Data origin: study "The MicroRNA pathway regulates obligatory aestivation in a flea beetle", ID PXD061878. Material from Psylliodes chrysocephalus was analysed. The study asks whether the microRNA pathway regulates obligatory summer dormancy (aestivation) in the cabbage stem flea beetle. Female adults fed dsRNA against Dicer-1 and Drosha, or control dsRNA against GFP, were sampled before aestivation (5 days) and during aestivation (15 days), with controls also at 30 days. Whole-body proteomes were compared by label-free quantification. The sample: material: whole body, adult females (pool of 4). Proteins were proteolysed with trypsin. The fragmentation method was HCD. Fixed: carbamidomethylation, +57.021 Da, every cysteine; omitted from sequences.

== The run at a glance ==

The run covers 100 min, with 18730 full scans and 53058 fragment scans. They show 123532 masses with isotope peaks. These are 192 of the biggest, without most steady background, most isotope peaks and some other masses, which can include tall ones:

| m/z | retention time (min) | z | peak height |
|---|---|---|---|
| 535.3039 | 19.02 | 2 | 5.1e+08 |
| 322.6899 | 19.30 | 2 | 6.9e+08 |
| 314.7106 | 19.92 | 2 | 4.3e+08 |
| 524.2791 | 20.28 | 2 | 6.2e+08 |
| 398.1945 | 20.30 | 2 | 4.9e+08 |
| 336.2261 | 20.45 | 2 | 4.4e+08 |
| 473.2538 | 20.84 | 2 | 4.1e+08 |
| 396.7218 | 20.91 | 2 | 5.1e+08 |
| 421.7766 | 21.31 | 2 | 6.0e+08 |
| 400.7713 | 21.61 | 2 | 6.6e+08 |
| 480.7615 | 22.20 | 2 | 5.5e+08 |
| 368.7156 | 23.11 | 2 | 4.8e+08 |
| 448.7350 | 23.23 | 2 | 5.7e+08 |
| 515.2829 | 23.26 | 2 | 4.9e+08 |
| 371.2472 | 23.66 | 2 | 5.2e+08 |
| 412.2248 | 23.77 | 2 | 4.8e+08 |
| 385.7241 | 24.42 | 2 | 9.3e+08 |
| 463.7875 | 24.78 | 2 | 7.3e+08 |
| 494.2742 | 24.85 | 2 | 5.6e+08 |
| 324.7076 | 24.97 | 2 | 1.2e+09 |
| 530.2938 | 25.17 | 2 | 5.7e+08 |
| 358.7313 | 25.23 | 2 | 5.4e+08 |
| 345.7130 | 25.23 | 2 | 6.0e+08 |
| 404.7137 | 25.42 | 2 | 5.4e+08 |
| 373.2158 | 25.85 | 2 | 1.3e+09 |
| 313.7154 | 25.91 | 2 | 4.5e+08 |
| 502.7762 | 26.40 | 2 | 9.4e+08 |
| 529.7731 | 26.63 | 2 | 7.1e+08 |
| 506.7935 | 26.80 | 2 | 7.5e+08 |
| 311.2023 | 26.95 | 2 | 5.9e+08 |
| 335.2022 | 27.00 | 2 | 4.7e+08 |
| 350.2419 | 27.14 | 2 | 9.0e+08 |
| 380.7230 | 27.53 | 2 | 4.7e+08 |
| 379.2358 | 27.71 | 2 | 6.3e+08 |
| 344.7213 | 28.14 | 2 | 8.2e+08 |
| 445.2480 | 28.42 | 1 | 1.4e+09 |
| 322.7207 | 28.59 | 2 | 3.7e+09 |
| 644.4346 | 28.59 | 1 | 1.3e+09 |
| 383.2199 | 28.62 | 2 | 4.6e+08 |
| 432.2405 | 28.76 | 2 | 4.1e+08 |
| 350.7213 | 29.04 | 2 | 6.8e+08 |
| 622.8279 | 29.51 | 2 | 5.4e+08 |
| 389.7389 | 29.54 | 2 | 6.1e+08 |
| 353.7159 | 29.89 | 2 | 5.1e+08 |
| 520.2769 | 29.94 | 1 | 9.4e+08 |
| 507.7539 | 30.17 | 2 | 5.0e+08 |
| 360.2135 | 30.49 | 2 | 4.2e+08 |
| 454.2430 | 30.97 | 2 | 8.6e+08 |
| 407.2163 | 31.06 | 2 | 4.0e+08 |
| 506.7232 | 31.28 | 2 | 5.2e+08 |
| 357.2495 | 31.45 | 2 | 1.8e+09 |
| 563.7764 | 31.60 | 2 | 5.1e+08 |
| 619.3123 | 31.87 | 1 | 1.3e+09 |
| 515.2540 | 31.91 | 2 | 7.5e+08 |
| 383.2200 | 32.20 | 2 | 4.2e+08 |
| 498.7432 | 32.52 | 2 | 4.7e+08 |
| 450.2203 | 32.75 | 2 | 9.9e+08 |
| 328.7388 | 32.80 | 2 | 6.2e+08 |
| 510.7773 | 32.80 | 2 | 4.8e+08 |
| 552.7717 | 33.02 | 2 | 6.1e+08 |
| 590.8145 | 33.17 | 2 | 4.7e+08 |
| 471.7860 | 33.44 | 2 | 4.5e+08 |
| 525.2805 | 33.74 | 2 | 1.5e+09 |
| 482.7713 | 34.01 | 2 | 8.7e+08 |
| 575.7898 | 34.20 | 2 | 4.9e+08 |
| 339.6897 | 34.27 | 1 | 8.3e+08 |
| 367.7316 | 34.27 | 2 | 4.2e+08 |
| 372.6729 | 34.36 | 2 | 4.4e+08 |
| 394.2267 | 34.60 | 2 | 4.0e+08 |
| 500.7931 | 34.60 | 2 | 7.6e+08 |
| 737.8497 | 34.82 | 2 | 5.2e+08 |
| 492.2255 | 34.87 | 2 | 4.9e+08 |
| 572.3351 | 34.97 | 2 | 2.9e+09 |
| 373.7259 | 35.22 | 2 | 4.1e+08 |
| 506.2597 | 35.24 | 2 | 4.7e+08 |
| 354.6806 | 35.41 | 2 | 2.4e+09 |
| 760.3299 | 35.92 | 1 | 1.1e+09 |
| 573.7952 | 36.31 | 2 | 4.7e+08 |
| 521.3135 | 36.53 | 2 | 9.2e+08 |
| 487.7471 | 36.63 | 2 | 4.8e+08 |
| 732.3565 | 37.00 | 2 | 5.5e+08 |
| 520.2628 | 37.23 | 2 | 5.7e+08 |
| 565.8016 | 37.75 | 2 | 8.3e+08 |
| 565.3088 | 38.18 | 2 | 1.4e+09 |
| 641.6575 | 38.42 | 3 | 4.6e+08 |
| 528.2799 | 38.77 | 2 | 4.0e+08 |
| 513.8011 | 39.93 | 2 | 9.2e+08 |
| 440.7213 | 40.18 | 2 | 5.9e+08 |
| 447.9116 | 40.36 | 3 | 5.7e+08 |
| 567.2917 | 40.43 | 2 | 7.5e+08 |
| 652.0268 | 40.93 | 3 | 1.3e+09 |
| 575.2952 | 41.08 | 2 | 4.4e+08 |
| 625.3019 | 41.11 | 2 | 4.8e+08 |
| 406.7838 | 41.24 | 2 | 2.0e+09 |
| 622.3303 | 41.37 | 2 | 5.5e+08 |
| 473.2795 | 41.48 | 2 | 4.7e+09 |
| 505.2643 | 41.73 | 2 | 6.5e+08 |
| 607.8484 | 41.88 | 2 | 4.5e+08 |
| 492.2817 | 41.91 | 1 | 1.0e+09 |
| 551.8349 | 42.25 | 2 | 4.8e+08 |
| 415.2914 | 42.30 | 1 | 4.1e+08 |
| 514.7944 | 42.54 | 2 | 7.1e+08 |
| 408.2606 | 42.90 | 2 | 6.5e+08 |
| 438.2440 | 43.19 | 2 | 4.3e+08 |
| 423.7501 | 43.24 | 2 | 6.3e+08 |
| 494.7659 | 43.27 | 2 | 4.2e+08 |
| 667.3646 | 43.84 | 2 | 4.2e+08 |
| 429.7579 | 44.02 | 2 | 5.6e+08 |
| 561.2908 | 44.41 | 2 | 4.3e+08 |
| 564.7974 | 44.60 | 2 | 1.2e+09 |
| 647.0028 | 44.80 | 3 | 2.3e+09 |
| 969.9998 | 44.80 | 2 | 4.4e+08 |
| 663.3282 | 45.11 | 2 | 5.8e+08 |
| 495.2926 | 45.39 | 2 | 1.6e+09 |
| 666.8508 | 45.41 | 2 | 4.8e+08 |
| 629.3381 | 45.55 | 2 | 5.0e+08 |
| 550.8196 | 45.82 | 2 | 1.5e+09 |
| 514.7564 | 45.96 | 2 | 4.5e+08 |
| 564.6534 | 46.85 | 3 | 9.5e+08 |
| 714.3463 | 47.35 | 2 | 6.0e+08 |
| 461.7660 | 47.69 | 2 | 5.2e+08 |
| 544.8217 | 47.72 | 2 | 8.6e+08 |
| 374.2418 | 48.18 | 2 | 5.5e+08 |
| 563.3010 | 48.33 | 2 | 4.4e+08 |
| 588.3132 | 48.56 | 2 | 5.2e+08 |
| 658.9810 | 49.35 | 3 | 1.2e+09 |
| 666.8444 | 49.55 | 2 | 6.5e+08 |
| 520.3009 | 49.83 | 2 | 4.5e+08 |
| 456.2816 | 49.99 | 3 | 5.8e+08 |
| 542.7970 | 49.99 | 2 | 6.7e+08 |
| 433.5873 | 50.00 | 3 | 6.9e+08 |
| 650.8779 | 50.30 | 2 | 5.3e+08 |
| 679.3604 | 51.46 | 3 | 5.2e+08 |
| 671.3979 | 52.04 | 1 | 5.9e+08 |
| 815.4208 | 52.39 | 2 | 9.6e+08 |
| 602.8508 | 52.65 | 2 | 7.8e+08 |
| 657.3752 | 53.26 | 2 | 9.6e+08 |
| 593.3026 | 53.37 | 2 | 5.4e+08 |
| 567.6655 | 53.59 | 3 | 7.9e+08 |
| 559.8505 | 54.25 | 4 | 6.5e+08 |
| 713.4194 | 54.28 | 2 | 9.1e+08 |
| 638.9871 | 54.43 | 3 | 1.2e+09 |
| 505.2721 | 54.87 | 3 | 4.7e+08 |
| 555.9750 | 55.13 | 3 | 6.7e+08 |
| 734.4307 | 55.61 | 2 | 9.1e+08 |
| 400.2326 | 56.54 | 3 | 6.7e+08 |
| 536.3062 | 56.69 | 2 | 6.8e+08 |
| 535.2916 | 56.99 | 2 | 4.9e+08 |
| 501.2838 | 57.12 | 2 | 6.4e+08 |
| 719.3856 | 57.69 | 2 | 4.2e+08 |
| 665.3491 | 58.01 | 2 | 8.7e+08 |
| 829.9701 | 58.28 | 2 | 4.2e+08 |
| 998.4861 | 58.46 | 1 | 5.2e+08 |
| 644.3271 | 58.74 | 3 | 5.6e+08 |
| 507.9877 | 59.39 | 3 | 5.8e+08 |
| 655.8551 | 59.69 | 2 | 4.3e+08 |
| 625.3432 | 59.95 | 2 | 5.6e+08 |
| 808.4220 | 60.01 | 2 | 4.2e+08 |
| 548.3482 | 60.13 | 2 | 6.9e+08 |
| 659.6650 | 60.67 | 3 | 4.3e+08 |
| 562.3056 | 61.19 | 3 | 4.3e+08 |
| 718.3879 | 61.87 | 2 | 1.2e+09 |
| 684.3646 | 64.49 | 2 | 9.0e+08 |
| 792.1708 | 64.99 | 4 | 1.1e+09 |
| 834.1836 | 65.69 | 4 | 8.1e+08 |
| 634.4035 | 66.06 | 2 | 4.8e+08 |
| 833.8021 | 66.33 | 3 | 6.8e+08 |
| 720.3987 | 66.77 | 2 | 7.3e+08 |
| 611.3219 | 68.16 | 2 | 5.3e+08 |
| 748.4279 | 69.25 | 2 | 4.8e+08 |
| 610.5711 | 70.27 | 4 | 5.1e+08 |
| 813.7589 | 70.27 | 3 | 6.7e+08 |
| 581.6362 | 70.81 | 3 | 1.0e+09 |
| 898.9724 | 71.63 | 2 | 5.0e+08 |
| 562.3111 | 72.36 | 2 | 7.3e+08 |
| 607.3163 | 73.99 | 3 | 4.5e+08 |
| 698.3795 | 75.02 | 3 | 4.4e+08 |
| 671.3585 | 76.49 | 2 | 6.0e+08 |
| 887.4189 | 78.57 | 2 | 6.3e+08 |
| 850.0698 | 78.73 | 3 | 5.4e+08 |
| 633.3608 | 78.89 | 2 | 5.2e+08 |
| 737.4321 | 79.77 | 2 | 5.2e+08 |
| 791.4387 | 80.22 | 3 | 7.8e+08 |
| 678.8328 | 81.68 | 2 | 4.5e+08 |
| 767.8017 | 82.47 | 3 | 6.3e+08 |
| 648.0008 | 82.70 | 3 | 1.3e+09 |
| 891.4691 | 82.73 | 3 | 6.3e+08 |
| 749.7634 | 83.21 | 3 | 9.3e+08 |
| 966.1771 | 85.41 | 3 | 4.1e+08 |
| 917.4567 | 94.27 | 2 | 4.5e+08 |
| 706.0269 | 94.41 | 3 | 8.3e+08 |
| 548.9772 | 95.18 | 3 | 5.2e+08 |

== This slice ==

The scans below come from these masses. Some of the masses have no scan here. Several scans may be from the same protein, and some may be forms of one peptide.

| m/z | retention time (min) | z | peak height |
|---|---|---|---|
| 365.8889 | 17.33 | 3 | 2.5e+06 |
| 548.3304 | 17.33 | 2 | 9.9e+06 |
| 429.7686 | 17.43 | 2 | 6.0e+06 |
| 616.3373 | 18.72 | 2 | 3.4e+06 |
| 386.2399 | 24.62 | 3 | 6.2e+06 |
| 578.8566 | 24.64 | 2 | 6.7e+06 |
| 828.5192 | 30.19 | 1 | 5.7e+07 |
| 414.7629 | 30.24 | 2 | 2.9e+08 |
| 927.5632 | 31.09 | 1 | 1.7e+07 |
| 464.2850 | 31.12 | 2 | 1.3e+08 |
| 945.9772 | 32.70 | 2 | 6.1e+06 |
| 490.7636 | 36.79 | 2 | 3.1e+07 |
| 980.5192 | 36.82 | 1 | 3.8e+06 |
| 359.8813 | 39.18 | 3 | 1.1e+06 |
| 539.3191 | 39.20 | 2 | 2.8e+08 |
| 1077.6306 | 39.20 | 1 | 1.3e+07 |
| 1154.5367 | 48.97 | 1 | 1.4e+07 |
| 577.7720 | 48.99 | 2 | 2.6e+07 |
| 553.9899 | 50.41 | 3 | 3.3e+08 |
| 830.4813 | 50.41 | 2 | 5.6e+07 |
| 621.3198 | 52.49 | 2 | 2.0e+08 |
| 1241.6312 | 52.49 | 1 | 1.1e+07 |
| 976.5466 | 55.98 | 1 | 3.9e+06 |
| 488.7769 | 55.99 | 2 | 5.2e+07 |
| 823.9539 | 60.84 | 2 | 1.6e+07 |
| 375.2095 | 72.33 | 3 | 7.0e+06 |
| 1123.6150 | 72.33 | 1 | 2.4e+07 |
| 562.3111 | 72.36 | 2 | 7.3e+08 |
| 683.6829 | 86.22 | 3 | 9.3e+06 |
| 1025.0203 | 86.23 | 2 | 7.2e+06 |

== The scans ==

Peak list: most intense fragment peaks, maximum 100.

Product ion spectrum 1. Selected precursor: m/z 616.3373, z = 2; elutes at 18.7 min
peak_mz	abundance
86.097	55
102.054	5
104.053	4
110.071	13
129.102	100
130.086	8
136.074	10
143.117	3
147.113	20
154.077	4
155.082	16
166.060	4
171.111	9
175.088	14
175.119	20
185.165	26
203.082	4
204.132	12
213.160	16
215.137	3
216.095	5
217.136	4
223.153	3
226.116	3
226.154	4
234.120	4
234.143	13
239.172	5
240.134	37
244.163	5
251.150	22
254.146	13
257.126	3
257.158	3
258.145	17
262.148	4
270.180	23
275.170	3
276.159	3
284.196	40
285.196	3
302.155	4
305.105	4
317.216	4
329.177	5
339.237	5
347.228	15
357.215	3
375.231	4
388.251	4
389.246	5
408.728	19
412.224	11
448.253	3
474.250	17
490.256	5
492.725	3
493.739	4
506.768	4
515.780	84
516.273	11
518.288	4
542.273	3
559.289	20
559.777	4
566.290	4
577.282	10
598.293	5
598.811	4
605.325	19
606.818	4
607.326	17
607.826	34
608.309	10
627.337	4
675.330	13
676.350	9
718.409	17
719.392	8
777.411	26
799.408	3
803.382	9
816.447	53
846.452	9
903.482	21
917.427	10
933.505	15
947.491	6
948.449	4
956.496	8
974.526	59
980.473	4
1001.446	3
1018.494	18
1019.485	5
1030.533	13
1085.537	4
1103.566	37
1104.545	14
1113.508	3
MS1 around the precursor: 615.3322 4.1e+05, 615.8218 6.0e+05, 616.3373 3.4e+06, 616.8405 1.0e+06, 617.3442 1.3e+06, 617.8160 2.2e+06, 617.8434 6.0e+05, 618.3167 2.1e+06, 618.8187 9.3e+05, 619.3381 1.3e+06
Possible peptides:
#1 KEAGQLSELTR	99%
Source protein: Apolipophorin (PSYICH_LOCUS3168, A0A9P0CET2)
Fragment ions: y1 = 175.119, y2 = 276.159, y3 = 389.246, y4 = 518.288, y5 = 605.325, y6 = 718.409, y7 = 846.452, y8 = 903.482, y9 = 974.526, y10 = 1103.566, b2 = 258.145, b3 = 329.177, b6 = 627.337, b9 = 956.496, y10-H2O = 1085.537, b2-H2O = 240.134, p-H2O 2+ = 607.326, p-NH3 2+ = 607.826, immonium L/I = 86.097, immonium E = 102.054
Looks chimeric with: IGIMPGHIHQK, 2+, precursor 615.84. Ions: y1 = 147.113, b2 = 171.111, y2 = 275.170, b3 = 284.196, y3 = 412.224, y6 = 719.392, y7 = 816.447

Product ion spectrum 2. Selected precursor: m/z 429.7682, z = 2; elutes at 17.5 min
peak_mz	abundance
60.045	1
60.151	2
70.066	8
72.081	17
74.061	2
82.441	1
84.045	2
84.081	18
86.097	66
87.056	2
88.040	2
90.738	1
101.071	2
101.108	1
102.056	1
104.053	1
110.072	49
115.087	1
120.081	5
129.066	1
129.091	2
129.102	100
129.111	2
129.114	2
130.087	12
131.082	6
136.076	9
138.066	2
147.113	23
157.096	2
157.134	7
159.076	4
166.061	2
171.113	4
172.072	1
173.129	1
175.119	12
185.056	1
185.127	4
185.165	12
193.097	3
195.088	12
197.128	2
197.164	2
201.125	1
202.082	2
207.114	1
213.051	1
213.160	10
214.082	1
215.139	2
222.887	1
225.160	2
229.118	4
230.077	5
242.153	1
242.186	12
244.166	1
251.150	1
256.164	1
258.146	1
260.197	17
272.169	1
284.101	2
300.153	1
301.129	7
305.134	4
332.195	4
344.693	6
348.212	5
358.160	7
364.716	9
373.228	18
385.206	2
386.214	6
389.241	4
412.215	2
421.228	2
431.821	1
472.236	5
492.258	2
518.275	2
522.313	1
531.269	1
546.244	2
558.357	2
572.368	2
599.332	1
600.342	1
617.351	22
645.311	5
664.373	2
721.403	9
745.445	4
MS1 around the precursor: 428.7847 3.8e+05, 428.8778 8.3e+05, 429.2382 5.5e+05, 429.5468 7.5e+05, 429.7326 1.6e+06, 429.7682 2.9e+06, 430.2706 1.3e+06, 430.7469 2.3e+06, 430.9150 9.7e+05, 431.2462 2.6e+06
Possible peptides:
#1 LKVEEIK	85%
#2 something unlisted	15%
Fragment ions: y1 = 147.113, y2 = 260.197, y3 = 389.241, y5 = 617.351, y6 = 745.445, y6 2+ = 373.228, b2 = 242.186, y1-H2O = 129.102, y1-NH3 = 130.087, y6-NH3 2+ = 364.716, b2-NH3 = 225.160, int. VEE = 358.160, immonium V = 72.081, immonium E-H2O = 84.045, immonium K-NH3 = 84.081, immonium L/I = 86.097, immonium K = 101.108, immonium E = 102.056

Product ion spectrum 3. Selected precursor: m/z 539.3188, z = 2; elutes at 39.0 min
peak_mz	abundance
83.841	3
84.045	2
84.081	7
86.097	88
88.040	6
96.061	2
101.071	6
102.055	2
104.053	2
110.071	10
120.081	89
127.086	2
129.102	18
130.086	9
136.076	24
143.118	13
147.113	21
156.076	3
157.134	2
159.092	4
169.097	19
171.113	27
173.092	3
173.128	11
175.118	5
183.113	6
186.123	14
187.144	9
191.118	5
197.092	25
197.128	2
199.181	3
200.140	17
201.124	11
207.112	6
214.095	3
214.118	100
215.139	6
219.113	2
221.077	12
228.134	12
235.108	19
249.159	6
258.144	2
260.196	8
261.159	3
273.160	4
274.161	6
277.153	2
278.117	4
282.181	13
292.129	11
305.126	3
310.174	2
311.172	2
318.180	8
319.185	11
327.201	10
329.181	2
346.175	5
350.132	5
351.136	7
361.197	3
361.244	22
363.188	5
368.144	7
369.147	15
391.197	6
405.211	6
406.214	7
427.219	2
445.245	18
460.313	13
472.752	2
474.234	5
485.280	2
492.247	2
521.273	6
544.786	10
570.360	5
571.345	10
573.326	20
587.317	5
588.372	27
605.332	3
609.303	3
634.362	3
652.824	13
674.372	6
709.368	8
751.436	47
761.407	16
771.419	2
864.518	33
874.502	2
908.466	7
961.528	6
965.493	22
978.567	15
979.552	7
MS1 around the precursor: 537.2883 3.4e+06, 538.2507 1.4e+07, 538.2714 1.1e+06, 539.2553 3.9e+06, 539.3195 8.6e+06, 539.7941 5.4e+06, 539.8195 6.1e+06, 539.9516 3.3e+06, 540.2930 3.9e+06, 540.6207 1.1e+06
Possible peptides:
#1 VNLYQVTLK	99%
Source protein: Apolipophorin (PSYICH_LOCUS3168, A0A9P0CET2)
Fragment ions: y1 = 147.113, y2 = 260.196, y3 = 361.244, y4 = 460.313, y5 = 588.372, y6 = 751.436, y7 = 864.518, y8 = 978.567, b2 = 214.118, b3 = 327.201, y1-H2O = 129.102, y1-NH3 = 130.086, y5-H2O = 570.360, y5-NH3 = 571.345, y8-NH3 = 961.528, b2-NH3 = 197.092, b3-NH3 = 310.174, a2 = 186.123, int. VT-CO = 173.128, int. VT-H2O = 183.113, int. TL-CO = 187.144, int. TL-H2O = 197.128, int. NL-CO = 200.140, int. VT = 201.124, int. TL = 215.139, int. NL = 228.134, int. LY-CO = 249.159, int. LY = 277.153, int. YQ = 292.129, int. QVT-H2O = 311.172, int. QVT = 329.181, int. NLY = 391.197, int. LYQ = 405.211, int. YQVT = 492.247, immonium Q-NH3 = 84.045, immonium K-NH3 = 84.081, immonium L/I = 86.097, immonium Q = 101.071, immonium Y = 136.076

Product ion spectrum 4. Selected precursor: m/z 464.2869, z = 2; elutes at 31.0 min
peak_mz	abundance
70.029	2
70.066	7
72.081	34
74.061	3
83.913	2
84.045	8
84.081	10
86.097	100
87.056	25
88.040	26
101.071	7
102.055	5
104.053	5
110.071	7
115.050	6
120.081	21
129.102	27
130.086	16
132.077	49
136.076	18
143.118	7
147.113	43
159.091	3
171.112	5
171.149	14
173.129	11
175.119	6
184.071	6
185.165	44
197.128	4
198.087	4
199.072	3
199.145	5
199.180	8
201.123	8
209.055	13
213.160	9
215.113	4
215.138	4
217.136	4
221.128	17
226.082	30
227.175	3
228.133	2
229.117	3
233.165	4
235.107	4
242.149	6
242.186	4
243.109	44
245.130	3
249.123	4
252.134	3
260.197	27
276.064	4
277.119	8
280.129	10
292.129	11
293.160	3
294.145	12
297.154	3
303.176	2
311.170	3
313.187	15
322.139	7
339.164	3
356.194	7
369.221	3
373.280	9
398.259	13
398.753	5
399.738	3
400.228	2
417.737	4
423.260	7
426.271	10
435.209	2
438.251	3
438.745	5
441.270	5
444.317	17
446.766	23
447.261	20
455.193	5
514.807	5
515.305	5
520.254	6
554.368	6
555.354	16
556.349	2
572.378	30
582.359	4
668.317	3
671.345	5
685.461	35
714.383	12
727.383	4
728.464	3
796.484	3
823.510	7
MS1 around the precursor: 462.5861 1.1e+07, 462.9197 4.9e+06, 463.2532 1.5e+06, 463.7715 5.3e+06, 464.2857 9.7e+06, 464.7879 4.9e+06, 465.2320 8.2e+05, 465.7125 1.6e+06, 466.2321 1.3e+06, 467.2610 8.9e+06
Possible peptides:
#1 NQIQALLK	99%
Source protein: Apolipophorin (PSYICH_LOCUS3168, A0A9P0CET2)
Fragment ions: y1 = 147.113, y2 = 260.197, y3 = 373.280, y4 = 444.317, y5 = 572.378, y6 = 685.461, b2 = 243.109, b3 = 356.194, y1-H2O = 129.102, y1-NH3 = 130.086, y2-H2O = 242.186, y5-NH3 = 555.354, y7-NH3 2+ = 398.753, b2-NH3 = 226.082, b3-NH3 = 339.164, a1 = 87.056, a2 = 215.113, int. IQA = 313.187, int. IQAL = 426.271, immonium Q-NH3 = 84.045, immonium K-NH3 = 84.081, immonium L/I = 86.097, immonium Q = 101.071

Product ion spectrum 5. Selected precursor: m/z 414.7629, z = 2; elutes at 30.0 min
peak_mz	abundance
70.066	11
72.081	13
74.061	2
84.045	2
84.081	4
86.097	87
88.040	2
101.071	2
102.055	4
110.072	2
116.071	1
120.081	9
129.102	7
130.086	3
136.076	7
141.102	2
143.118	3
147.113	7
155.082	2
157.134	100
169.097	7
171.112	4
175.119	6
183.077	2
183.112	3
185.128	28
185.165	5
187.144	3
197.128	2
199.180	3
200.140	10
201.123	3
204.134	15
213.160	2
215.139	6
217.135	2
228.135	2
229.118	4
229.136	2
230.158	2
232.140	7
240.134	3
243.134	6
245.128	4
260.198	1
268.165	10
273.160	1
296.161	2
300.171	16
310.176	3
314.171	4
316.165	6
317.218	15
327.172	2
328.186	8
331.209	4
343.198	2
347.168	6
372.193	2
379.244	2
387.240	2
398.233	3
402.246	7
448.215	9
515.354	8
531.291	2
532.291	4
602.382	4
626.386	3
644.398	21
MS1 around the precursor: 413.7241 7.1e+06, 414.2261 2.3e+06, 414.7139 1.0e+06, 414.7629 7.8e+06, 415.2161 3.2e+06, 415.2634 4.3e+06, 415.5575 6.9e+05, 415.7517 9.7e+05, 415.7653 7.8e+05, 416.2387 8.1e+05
Possible peptides:
#1 AIEVVLGK	85%
#2 something unlisted	15%
Source protein: Apolipophorin (PSYICH_LOCUS3168, A0A9P0CET2)
Fragment ions: y1 = 147.113, y2 = 204.134, y3 = 317.218, y5 = 515.354, y6 = 644.398, y7 2+ = 379.244, b2 = 185.128, b3 = 314.171, y1-H2O = 129.102, y1-NH3 = 130.086, y6-H2O = 626.386, b3-H2O = 296.161, a2 = 157.134, int. LG-CO = 143.118, int. LG = 171.112, int. VL-CO = 185.165, int. EV-CO = 201.123, int. VL = 213.160, int. IE-CO = 215.139, int. EV = 229.118, int. IE = 243.134, int. EVV-H2O = 310.176, int. EVV = 328.186, immonium V = 72.081, immonium E-H2O = 84.045, immonium K-NH3 = 84.081, immonium L/I = 86.097, immonium E = 102.055

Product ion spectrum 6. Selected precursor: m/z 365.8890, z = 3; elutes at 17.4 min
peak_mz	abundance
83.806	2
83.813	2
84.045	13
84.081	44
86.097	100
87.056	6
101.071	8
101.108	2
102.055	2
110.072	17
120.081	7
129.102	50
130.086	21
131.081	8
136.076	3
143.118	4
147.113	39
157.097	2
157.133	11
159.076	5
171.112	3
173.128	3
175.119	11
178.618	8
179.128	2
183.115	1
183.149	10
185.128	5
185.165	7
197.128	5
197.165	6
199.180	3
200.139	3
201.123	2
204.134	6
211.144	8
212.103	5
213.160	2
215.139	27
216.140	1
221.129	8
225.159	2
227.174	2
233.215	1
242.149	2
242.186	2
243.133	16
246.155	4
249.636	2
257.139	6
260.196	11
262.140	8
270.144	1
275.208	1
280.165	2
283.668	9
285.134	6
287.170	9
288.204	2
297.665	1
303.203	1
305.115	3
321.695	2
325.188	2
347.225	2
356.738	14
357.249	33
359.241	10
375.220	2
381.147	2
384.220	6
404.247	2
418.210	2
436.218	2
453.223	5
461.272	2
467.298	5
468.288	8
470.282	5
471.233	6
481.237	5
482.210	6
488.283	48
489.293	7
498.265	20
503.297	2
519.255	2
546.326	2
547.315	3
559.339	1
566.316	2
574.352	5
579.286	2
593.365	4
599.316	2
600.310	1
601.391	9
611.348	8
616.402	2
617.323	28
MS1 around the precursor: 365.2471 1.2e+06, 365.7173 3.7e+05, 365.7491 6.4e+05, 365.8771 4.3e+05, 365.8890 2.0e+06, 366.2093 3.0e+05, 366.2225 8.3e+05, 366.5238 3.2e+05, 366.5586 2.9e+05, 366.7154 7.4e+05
Possible peptides:
#1 KASPNLQPLK	99%
Source protein: Apolipophorin (PSYICH_LOCUS3168, A0A9P0CET2)
Fragment ions: y1 = 147.113, y2 = 260.196, y3 = 357.249, y3 2+ = 179.128, b2 = 200.139, b3 = 287.170, b4 = 384.220, b5 = 498.265, b5 2+ = 249.636, b6 = 611.348, y1-H2O = 129.102, y1-NH3 = 130.086, y2-H2O = 242.186, y4-H2O = 467.298, b2-NH3 = 183.115, b3-NH3 = 270.144, b5-NH3 = 481.237, b6-NH3 2+ = 297.665, a1 = 101.108, int. PNL = 325.188, immonium Q-NH3 = 84.045, immonium K-NH3 = 84.081, immonium L/I = 86.097, immonium N = 87.056, immonium Q = 101.071

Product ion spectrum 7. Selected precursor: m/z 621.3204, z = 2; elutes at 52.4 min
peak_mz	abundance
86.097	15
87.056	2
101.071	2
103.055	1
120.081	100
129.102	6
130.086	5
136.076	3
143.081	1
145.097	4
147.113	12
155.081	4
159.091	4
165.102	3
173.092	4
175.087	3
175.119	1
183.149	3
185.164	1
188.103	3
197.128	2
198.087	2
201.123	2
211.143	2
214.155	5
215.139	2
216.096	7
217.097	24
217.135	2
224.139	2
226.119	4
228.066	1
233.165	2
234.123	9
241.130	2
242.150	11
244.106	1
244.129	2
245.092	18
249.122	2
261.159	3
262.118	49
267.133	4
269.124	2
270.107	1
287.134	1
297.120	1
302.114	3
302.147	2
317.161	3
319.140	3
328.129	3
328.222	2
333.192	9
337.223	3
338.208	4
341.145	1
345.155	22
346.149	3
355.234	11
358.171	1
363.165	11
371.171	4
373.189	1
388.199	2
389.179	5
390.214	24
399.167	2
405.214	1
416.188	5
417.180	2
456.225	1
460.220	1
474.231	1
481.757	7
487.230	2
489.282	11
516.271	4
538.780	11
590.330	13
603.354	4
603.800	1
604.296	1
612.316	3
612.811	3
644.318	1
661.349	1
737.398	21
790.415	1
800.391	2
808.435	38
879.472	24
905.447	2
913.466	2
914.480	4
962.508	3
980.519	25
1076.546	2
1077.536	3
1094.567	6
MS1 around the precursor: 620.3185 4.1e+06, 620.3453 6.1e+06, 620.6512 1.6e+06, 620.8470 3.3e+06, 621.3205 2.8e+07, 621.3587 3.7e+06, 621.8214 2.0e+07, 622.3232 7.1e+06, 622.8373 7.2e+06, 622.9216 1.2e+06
Possible peptides:
#1 FNTAAFTVGWK	99%
Source protein: Apolipophorin (PSYICH_LOCUS3168, A0A9P0CET2)
Fragment ions: y1 = 147.113, y2 = 333.192, y3 = 390.214, y4 = 489.282, y5 = 590.330, y6 = 737.398, y7 = 808.435, y8 = 879.472, y9 = 980.519, y10 = 1094.567, b2 = 262.118, b3 = 363.165, y1-H2O = 129.102, y1-NH3 = 130.086, y3-NH3 = 373.189, y9-H2O = 962.508, y9-H2O 2+ = 481.757, y10-H2O = 1076.546, y10-H2O 2+ = 538.780, b2-H2O = 244.106, b2-NH3 = 245.092, b3-H2O = 345.155, b4-H2O = 416.188, b4-NH3 = 417.180, b5-H2O = 487.230, a2 = 234.123, p-H2O 2+ = 612.316, p-NH3 2+ = 612.811, int. AA = 143.081, int. TA-CO = 145.097, int. TA-H2O = 155.081, int. TA = 173.092, int. NT-CO = 188.103, int. NT-H2O = 198.087, int. TV = 201.123, int. NT = 216.096, int. TAA-H2O = 226.119, int. TAA = 244.129, int. FT = 249.122, int. NTA-H2O = 269.124, int. NTA = 287.134, int. NTAA = 358.171, int. FTVG = 405.214, immonium N = 87.056, immonium F = 120.081, immonium W = 159.091

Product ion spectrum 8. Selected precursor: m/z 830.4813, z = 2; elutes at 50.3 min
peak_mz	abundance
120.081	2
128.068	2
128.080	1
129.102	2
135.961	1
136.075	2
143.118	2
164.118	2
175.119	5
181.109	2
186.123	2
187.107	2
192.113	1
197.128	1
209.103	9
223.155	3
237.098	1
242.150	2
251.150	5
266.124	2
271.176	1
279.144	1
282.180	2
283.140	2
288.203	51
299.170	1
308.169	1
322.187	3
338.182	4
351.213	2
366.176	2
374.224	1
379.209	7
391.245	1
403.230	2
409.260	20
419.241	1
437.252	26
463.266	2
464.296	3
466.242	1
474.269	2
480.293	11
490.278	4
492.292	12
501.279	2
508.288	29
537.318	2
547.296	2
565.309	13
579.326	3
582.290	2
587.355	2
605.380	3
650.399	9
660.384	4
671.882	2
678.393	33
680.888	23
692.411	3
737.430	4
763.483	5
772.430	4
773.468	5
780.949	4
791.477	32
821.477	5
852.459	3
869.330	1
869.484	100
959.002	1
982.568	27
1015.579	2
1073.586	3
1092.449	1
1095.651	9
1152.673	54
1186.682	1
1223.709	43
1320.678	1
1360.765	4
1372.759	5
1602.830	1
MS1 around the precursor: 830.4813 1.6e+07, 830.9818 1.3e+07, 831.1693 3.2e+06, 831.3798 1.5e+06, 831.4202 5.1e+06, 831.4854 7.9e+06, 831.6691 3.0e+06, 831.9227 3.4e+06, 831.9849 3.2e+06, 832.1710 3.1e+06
Possible peptides:
#1 VSLHAGLIPGQIADLR	99%
Source protein: Apolipophorin (PSYICH_LOCUS3168, A0A9P0CET2)
Fragment ions: y1 = 175.119, y2 = 288.203, y3 = 403.230, y4 = 474.269, y5 = 587.355, y7 = 772.430, y8 = 869.484, y9 = 982.568, y10 = 1095.651, y11 = 1152.673, y12 = 1223.709, y13 = 1360.765, y13 2+ = 680.888, y14 2+ = 737.430, y15 2+ = 780.949, b2 = 187.107, b4 = 437.252, b5 = 508.288, b6 = 565.309, b7 = 678.393, b8 = 791.477, b14 = 1372.759, y2-NH3 = 271.176, y8-NH3 = 852.459, y13-H2O 2+ = 671.882, b3-H2O = 282.180, b4-H2O = 419.241, b5-H2O = 490.278, b6-H2O = 547.296, b7-H2O = 660.384, b8-H2O = 773.468, a5 = 480.293, a6 = 537.318, a7 = 650.399, a8 = 763.483, p-H2O 2+ = 821.477, int. HA-CO = 181.109, int. HA = 209.103, int. LH-CO = 223.155, int. QI = 242.150, int. LH = 251.150, int. HAG = 266.124, int. PGQ = 283.140, int. GQI = 299.170, int. LHA = 322.187, int. SLH = 338.182, int. LHAG = 379.209, int. PGQIAD = 582.290

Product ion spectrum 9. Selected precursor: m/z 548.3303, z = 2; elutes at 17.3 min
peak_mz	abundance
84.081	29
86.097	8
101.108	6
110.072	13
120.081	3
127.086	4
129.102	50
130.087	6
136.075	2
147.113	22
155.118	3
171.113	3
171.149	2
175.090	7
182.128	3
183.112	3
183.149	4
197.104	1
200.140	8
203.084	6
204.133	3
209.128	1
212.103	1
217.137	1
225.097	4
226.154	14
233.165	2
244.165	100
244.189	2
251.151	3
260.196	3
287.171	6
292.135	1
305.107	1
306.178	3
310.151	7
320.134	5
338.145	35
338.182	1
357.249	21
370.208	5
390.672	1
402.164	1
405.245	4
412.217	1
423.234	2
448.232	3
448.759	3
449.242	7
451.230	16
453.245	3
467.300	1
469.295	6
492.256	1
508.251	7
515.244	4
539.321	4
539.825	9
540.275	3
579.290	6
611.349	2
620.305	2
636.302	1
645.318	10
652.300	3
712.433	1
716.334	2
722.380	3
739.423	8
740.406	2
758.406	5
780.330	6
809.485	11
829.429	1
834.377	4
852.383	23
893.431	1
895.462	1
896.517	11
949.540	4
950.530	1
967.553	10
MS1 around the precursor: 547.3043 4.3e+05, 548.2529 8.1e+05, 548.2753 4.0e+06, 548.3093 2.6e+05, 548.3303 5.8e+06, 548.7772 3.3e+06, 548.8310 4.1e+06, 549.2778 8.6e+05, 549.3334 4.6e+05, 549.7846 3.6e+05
The same neutral mass as scan 6, in a different charge state and at about the same time. Shared peaks include that scan's b2, b3, b6, y1, y2 and y3.
Possible peptides:
#1 KASPNLQPLK	99%
Source protein: Apolipophorin (PSYICH_LOCUS3168, A0A9P0CET2)
Fragment ions: y1 = 147.113, y2 = 260.196, y3 = 357.249, y6 = 712.433, y7 = 809.485, y7 2+ = 405.245, y8 = 896.517, y8 2+ = 448.759, y9 = 967.553, b2 = 200.140, b3 = 287.171, b6 = 611.349, b6 2+ = 306.178, b7 2+ = 370.208, b9 = 949.540, y1-H2O = 129.102, y1-NH3 = 130.087, y4-H2O = 467.300, y9-NH3 = 950.530, b2-H2O = 182.128, b2-NH3 = 183.112, b7-NH3 = 722.380, a1 = 101.108, p-H2O 2+ = 539.321, int. SPNL = 412.217, int. PNLQ = 453.245, immonium K-NH3 = 84.081, immonium L/I = 86.097

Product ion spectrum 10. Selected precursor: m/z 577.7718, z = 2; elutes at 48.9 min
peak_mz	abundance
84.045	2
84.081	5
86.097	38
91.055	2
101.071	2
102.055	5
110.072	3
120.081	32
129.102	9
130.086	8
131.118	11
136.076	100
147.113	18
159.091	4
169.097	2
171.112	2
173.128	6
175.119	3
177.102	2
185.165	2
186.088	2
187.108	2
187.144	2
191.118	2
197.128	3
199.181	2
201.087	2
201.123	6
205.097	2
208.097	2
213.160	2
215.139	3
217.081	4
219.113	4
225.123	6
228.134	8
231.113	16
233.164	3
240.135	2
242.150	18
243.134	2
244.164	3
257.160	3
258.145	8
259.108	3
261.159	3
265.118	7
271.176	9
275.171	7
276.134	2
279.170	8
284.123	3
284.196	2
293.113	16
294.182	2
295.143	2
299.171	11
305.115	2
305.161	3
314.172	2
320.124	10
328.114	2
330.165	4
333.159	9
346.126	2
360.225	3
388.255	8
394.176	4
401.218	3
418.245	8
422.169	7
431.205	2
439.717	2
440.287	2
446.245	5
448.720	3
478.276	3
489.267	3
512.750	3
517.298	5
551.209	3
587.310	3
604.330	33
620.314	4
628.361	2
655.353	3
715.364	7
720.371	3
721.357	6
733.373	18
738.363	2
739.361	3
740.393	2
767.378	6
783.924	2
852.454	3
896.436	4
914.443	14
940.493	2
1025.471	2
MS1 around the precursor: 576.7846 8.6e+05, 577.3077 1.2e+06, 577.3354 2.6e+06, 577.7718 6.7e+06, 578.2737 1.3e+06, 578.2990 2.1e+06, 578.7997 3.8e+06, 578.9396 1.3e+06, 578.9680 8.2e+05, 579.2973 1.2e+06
Possible peptides:
#1 (pyro)-QFYESELQK	99%
Source protein: Apolipophorin (PSYICH_LOCUS3168, A0A9P0CET2)
Fragment ions: y1 = 147.113, y2 = 275.171, y3 = 388.255, y4 = 517.298, y5 = 604.330, y6 = 733.373, y7 = 896.436, y7 2+ = 448.720, b2 = 259.108, b3 = 422.169, b4 = 551.209, y1-H2O = 129.102, y1-NH3 = 130.086, y2-H2O = 257.160, y2-NH3 = 258.145, y6-H2O = 715.364, y7-H2O 2+ = 439.717, a1 = 84.045, a2 = 231.113, a3 = 394.176, int. EL-CO = 215.139, int. ES = 217.081, int. EL-H2O = 225.123, int. LQ = 242.150, int. EL = 243.134, int. YE-CO = 265.118, int. YE = 293.113, int. ESE-H2O = 328.114, int. SEL = 330.165, int. ESE = 346.126, immonium K-NH3 = 84.081, immonium L/I = 86.097, immonium Q = 101.071, immonium E = 102.055, immonium F = 120.081, immonium Y = 136.076

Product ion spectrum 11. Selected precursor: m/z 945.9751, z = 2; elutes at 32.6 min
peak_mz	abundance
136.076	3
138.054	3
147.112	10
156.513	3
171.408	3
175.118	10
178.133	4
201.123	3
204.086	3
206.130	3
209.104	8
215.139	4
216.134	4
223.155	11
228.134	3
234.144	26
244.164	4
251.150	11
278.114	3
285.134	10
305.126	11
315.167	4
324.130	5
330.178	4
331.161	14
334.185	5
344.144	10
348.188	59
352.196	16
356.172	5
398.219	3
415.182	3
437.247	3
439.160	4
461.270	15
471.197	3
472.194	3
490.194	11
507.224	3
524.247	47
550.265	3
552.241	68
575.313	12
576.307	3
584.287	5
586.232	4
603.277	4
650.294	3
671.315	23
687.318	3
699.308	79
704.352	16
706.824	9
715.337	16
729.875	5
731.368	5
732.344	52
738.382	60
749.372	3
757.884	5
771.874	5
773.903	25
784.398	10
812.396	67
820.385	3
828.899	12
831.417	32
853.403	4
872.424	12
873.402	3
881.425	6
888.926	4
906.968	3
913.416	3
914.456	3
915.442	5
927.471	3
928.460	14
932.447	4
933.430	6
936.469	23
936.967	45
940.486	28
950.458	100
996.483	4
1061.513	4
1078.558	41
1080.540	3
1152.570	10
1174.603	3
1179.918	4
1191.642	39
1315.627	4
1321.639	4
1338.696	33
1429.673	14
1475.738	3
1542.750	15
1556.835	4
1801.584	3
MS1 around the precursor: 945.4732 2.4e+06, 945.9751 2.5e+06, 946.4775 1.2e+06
Possible peptides:
#1 LDDAHFLKPDYNINSK via the M+1 peak	99%
Source protein: Apolipophorin (PSYICH_LOCUS3168, A0A9P0CET2)
Fragment ions: y1 = 147.112, y2 = 234.144, y3 = 348.188, y4 = 461.270, y5 = 575.313, y6 = 738.382, y7 = 853.403, y8 = 950.458, y9 = 1078.558, y10 = 1191.642, y11 = 1338.696, y12 = 1475.738, y13 2+ = 773.903, y14 2+ = 831.417, y15 2+ = 888.926, b3 = 344.144, b4 = 415.182, b5 = 552.241, b6 = 699.308, b7 = 812.396, b8 = 940.486, b10 = 1152.570, b11 = 1315.627, b12 = 1429.673, b12 2+ = 715.337, b13 = 1542.750, b13 2+ = 771.874, b14 2+ = 828.899, b15 2+ = 872.424, y2-H2O = 216.134, y3-H2O = 330.178, y3-NH3 = 331.161, y8-H2O = 932.447, y8-NH3 = 933.430, y9-NH3 = 1061.513, y10-NH3 = 1174.603, y12-NH3 2+ = 729.875, b12-NH3 2+ = 706.824, b14-NH3 2+ = 820.385, a2 = 201.123, a5 = 524.247, a6 = 671.315, a7 = 784.398, p-H2O 2+ = 936.469, p-NH3 2+ = 936.967, int. AH = 209.104, int. NI = 228.134, int. YN = 278.114, int. HF = 285.134, int. INS = 315.167, int. DAH = 324.130, int. AHF = 356.172, int. HFL = 398.219, int. DAHF = 471.197, int. PDYN = 490.194, int. PDYNI = 603.277, immonium Y = 136.076

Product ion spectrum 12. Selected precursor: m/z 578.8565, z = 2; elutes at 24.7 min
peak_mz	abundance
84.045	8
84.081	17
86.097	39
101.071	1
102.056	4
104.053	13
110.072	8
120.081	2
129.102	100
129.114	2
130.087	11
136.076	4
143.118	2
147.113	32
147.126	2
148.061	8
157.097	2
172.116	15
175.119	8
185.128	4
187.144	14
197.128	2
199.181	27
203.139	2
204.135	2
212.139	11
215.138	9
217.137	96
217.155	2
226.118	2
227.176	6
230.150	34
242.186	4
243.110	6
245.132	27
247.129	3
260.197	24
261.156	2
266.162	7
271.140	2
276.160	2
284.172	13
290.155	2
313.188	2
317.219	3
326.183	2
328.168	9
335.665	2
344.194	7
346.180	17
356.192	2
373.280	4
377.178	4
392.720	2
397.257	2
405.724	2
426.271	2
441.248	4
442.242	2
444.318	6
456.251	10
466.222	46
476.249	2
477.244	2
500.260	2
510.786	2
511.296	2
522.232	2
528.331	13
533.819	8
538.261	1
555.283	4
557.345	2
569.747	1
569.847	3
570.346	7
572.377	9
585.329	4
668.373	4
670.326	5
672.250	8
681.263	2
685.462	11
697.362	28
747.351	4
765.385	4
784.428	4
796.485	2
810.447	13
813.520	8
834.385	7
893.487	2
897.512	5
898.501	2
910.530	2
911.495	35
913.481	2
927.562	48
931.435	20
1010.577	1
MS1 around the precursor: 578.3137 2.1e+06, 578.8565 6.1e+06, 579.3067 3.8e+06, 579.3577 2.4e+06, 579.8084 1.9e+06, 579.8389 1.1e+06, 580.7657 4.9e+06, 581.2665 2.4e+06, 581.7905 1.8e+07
Relative to scan 4, this peptide measures about 229.14 Da heavier. Shared peaks include scan 4's y1, y2, y3, y4, y5 and y6.
Possible peptides:
#1 TKNQIQALLK	99%
Source protein: Apolipophorin (PSYICH_LOCUS3168, A0A9P0CET2)
Fragment ions: y1 = 147.113, y2 = 260.197, y3 = 373.280, y4 = 444.318, y5 = 572.377, y6 = 685.462, y7 = 813.520, y8 = 927.562, y9 2+ = 528.331, b2 = 230.150, b3 = 344.194, b7 = 784.428, b7 2+ = 392.720, b8 = 897.512, y1-H2O = 129.102, y1-NH3 = 130.087, y2-H2O = 242.186, y8-NH3 = 910.530, b2-H2O = 212.139, b3-H2O = 326.183, p-H2O 2+ = 569.847, p-NH3 2+ = 570.346, int. IQA = 313.188, int. NQI = 356.192, int. IQAL = 426.271, int. QIQA = 441.248, immonium Q-NH3 = 84.045, immonium K-NH3 = 84.081, immonium L/I = 86.097, immonium Q = 101.071

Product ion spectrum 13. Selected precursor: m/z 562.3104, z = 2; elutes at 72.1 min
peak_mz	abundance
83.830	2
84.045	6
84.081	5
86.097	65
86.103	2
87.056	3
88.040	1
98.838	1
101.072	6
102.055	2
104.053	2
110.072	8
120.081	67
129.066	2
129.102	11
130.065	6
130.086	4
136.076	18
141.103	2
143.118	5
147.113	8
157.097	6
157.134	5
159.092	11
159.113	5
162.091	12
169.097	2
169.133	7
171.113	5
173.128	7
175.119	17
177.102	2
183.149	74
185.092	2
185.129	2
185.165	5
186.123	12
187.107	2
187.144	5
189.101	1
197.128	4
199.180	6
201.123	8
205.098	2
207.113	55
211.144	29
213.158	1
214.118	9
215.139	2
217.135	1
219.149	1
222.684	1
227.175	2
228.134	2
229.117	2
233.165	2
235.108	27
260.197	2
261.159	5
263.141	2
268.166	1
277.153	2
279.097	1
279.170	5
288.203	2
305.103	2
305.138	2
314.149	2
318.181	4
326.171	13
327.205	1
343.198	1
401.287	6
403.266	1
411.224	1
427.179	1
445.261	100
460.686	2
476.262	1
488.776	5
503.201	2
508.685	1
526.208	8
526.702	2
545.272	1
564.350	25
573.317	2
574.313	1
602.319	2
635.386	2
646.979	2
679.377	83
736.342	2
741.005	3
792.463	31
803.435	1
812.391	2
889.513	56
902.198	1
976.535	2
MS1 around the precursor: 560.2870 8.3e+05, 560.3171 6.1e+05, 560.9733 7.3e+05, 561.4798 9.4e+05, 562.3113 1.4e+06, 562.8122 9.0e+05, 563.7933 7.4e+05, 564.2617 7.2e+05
Possible peptides:
#1 FSPIDYLLR	99%
Source protein: Apolipophorin (PSYICH_LOCUS3168, A0A9P0CET2)
Fragment ions: y1 = 175.119, y2 = 288.203, y3 = 401.287, y4 = 564.350, y5 = 679.377, y6 = 792.463, y7 = 889.513, y7 2+ = 445.261, y8 2+ = 488.776, b2 = 235.108, b3-H2O = 314.149, a2 = 207.113, int. SP-CO = 157.097, int. PI-CO = 183.149, int. SP = 185.092, int. LL-CO = 199.180, int. ID-CO = 201.123, int. PI = 211.144, int. LL = 227.175, int. ID = 229.117, int. YL = 277.153, int. DY = 279.097, int. PID = 326.171, int. PIDYL = 602.319, immonium L/I = 86.097, immonium D = 88.040, immonium F = 120.081, immonium Y = 136.076

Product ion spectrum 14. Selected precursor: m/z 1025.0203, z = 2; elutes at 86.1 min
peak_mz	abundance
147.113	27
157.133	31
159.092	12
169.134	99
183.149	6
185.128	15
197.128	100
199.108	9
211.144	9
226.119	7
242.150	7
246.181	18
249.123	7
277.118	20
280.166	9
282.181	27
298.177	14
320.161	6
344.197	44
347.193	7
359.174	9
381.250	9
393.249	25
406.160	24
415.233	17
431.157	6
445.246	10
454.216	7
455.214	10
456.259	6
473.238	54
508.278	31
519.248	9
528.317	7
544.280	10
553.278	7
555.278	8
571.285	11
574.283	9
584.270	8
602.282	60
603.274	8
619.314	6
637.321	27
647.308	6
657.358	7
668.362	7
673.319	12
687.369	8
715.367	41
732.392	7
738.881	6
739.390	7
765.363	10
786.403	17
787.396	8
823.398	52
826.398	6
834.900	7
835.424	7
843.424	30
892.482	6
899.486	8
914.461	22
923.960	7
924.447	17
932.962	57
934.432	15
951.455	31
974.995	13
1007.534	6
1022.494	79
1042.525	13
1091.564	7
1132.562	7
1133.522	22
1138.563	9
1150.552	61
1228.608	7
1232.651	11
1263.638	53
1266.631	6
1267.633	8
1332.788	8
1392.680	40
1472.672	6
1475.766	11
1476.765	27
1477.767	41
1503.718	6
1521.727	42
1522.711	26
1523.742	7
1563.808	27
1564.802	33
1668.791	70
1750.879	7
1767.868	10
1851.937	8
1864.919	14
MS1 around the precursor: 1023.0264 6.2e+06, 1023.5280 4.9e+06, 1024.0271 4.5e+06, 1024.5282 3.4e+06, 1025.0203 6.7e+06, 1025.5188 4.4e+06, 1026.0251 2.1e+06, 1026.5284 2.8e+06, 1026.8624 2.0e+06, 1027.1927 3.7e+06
Possible peptides:
#1 AIPVFEELQAQWEDFVK	99%
Source protein: Apolipophorin (PSYICH_LOCUS3168, A0A9P0CET2)
Fragment ions: y1 = 147.113, y2 = 246.181, y3 = 393.249, y4 = 508.278, y5 = 637.321, y6 = 823.398, y7 = 951.455, y8 = 1022.494, y9 = 1150.552, y10 = 1263.638, y11 = 1392.680, y12 = 1521.727, y13 = 1668.791, y13 2+ = 834.900, y14 = 1767.868, y15 = 1864.919, y15 2+ = 932.962, b2 = 185.128, b3 = 282.181, b4 = 381.250, b5 = 528.317, b6 = 657.358, b7 = 786.403, b8 = 899.486, y5-H2O = 619.314, y7-NH3 = 934.432, y9-NH3 = 1133.522, y12-H2O = 1503.718, y15-H2O 2+ = 923.960, y15-NH3 2+ = 924.447, b13-H2O = 1523.742, a2 = 157.133, int. PV-CO = 169.134, int. IP-CO = 183.149, int. PV = 197.128, int. IP = 211.144, int. LQ = 242.150, int. FE-CO = 249.123, int. FE = 277.118, int. PVF = 344.197, int. FEE = 406.160, int. WED = 431.157, int. PVFE = 473.238, int. FEEL = 519.248, int. PVFEE = 602.282, int. PVFEEL = 715.367, immonium W = 159.092

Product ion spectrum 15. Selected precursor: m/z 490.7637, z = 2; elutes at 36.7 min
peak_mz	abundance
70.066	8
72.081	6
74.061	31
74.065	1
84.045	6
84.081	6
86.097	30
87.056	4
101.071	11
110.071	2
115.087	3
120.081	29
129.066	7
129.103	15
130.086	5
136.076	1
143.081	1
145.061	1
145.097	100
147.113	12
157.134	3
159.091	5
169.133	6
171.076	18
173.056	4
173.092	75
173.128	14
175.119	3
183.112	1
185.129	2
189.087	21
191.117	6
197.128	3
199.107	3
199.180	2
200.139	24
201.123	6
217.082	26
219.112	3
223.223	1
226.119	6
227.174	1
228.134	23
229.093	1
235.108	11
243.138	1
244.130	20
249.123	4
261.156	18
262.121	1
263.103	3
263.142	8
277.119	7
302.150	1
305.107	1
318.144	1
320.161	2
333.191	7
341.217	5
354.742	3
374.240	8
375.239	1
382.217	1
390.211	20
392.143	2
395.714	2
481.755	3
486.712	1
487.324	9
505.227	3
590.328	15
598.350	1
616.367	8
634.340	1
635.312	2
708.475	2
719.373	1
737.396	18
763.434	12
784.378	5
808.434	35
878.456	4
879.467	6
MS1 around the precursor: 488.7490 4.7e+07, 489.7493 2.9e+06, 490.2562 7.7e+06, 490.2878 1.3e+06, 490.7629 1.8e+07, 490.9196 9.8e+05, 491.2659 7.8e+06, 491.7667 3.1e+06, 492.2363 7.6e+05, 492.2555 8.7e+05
Against scan 7, the neutral mass is about 261.11 Da lighter. Shared peaks include that scan's y1, y2, y3, y5, y6, y7 and y8.
Possible peptides:
#1 TAAFTVGWK	99%
Source protein: Apolipophorin (PSYICH_LOCUS3168, A0A9P0CET2)
Fragment ions: y1 = 147.113, y2 = 333.191, y3 = 390.211, y5 = 590.328, y6 = 737.396, y7 = 808.434, y8 = 879.467, b2 = 173.092, b3 = 244.130, y1-H2O = 129.103, y1-NH3 = 130.086, y7-H2O 2+ = 395.714, b3-H2O = 226.119, a1 = 74.061, a2 = 145.097, p-H2O 2+ = 481.755, int. AA-CO = 115.087, int. AA = 143.081, int. TV-CO = 173.128, int. TV-H2O = 183.112, int. AF-CO = 191.117, int. TV = 201.123, int. AF = 219.112, int. FT = 249.123, int. AFT-H2O = 302.150, int. AFT = 320.161, immonium V = 72.081, immonium K-NH3 = 84.081, immonium F = 120.081, immonium W = 159.091

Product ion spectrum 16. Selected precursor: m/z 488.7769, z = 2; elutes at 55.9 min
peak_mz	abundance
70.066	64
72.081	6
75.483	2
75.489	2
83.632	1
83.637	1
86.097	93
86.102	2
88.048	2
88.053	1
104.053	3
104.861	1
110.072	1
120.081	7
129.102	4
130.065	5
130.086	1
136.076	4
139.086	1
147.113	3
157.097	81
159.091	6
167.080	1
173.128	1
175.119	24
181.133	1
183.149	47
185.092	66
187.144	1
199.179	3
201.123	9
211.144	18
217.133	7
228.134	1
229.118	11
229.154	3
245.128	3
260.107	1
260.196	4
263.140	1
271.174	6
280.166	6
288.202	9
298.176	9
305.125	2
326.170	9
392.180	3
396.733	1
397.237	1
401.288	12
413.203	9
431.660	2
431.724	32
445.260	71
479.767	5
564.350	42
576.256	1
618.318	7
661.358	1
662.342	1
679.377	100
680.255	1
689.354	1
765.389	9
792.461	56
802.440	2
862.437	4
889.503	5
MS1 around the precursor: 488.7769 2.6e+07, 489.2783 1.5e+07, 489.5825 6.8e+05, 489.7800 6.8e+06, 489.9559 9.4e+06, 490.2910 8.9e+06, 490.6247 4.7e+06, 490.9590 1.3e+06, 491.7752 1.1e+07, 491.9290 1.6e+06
Against scan 13, the neutral mass is about 147.07 Da lighter. Recurring here: that scan's y1, y2, y3, y4, y5, y6 and y7 2+.
Possible peptides:
#1 SPIDYLLR	99%
Source protein: Apolipophorin (PSYICH_LOCUS3168, A0A9P0CET2)
Fragment ions: y1 = 175.119, y2 = 288.202, y3 = 401.288, y4 = 564.350, y5 = 679.377, y6 = 792.461, y6 2+ = 396.733, y7 2+ = 445.260, b2 = 185.092, b3 = 298.176, b4 = 413.203, b6 = 689.354, b7 = 802.440, y2-NH3 = 271.174, b2-H2O = 167.080, b3-H2O = 280.166, a2 = 157.097, a6 = 661.358, p-H2O 2+ = 479.767, int. PI-CO = 183.149, int. ID-CO = 201.123, int. PI = 211.144, int. ID = 229.118, int. PID = 326.170, int. IDY = 392.180, immonium P = 70.066, immonium L/I = 86.097, immonium Y = 136.076

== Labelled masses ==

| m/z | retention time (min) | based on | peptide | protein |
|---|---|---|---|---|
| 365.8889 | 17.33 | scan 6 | KASPNLQPLK | Apolipophorin (A0A9P0CET2) |
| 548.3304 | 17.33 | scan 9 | KASPNLQPLK | Apolipophorin (A0A9P0CET2) |
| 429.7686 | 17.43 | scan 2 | LKVEEIK | - |
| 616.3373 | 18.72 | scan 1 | KEAGQLSELTR | Apolipophorin (A0A9P0CET2) |
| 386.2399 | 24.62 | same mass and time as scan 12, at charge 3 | TKNQIQALLK | Apolipophorin (A0A9P0CET2) |
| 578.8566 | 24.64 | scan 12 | TKNQIQALLK | Apolipophorin (A0A9P0CET2) |
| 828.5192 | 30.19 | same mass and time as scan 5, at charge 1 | AIEVVLGK | Apolipophorin (A0A9P0CET2) |
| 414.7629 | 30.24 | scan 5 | AIEVVLGK | Apolipophorin (A0A9P0CET2) |
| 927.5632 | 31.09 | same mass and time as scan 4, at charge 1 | NQIQALLK | Apolipophorin (A0A9P0CET2) |
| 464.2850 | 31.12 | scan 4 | NQIQALLK | Apolipophorin (A0A9P0CET2) |
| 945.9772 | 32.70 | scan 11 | LDDAHFLKPDYNINSK via the M+1 peak | Apolipophorin (A0A9P0CET2) |
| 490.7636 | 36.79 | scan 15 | TAAFTVGWK | Apolipophorin (A0A9P0CET2) |
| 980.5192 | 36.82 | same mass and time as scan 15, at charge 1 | TAAFTVGWK | Apolipophorin (A0A9P0CET2) |
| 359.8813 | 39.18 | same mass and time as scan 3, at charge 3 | VNLYQVTLK | Apolipophorin (A0A9P0CET2) |
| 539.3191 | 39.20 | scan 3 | VNLYQVTLK | Apolipophorin (A0A9P0CET2) |
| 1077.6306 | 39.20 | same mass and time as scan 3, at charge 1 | VNLYQVTLK | Apolipophorin (A0A9P0CET2) |
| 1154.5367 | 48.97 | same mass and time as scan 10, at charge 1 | (pyro)-QFYESELQK | Apolipophorin (A0A9P0CET2) |
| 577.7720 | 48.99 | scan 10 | (pyro)-QFYESELQK | Apolipophorin (A0A9P0CET2) |
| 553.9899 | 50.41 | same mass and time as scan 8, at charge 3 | VSLHAGLIPGQIADLR | Apolipophorin (A0A9P0CET2) |
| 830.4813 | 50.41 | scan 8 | VSLHAGLIPGQIADLR | Apolipophorin (A0A9P0CET2) |
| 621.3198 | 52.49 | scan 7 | FNTAAFTVGWK | Apolipophorin (A0A9P0CET2) |
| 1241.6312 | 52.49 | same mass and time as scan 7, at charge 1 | FNTAAFTVGWK | Apolipophorin (A0A9P0CET2) |
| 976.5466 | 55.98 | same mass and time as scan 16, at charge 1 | SPIDYLLR | Apolipophorin (A0A9P0CET2) |
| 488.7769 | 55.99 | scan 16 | SPIDYLLR | Apolipophorin (A0A9P0CET2) |
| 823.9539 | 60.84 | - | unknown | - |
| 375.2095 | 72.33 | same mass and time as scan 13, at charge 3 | FSPIDYLLR | Apolipophorin (A0A9P0CET2) |
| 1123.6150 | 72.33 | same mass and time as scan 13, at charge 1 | FSPIDYLLR | Apolipophorin (A0A9P0CET2) |
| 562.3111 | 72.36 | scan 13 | FSPIDYLLR | Apolipophorin (A0A9P0CET2) |
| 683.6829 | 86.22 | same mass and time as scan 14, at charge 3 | AIPVFEELQAQWEDFVK | Apolipophorin (A0A9P0CET2) |
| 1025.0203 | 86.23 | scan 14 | AIPVFEELQAQWEDFVK | Apolipophorin (A0A9P0CET2) |

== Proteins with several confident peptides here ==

- Scans 1, 3, 4, 5, 6, 7, 8, 9, 10, 11, 12, 13, 14, 15 and 16: 14 peptides of Apolipophorin (PSYICH_LOCUS3168, A0A9P0CET2). These scans cover residues 2369-2379, 2386-2401, 2411-2453, 2468-2497, 2645-2661 and 2769-2777 of its 3356 residues.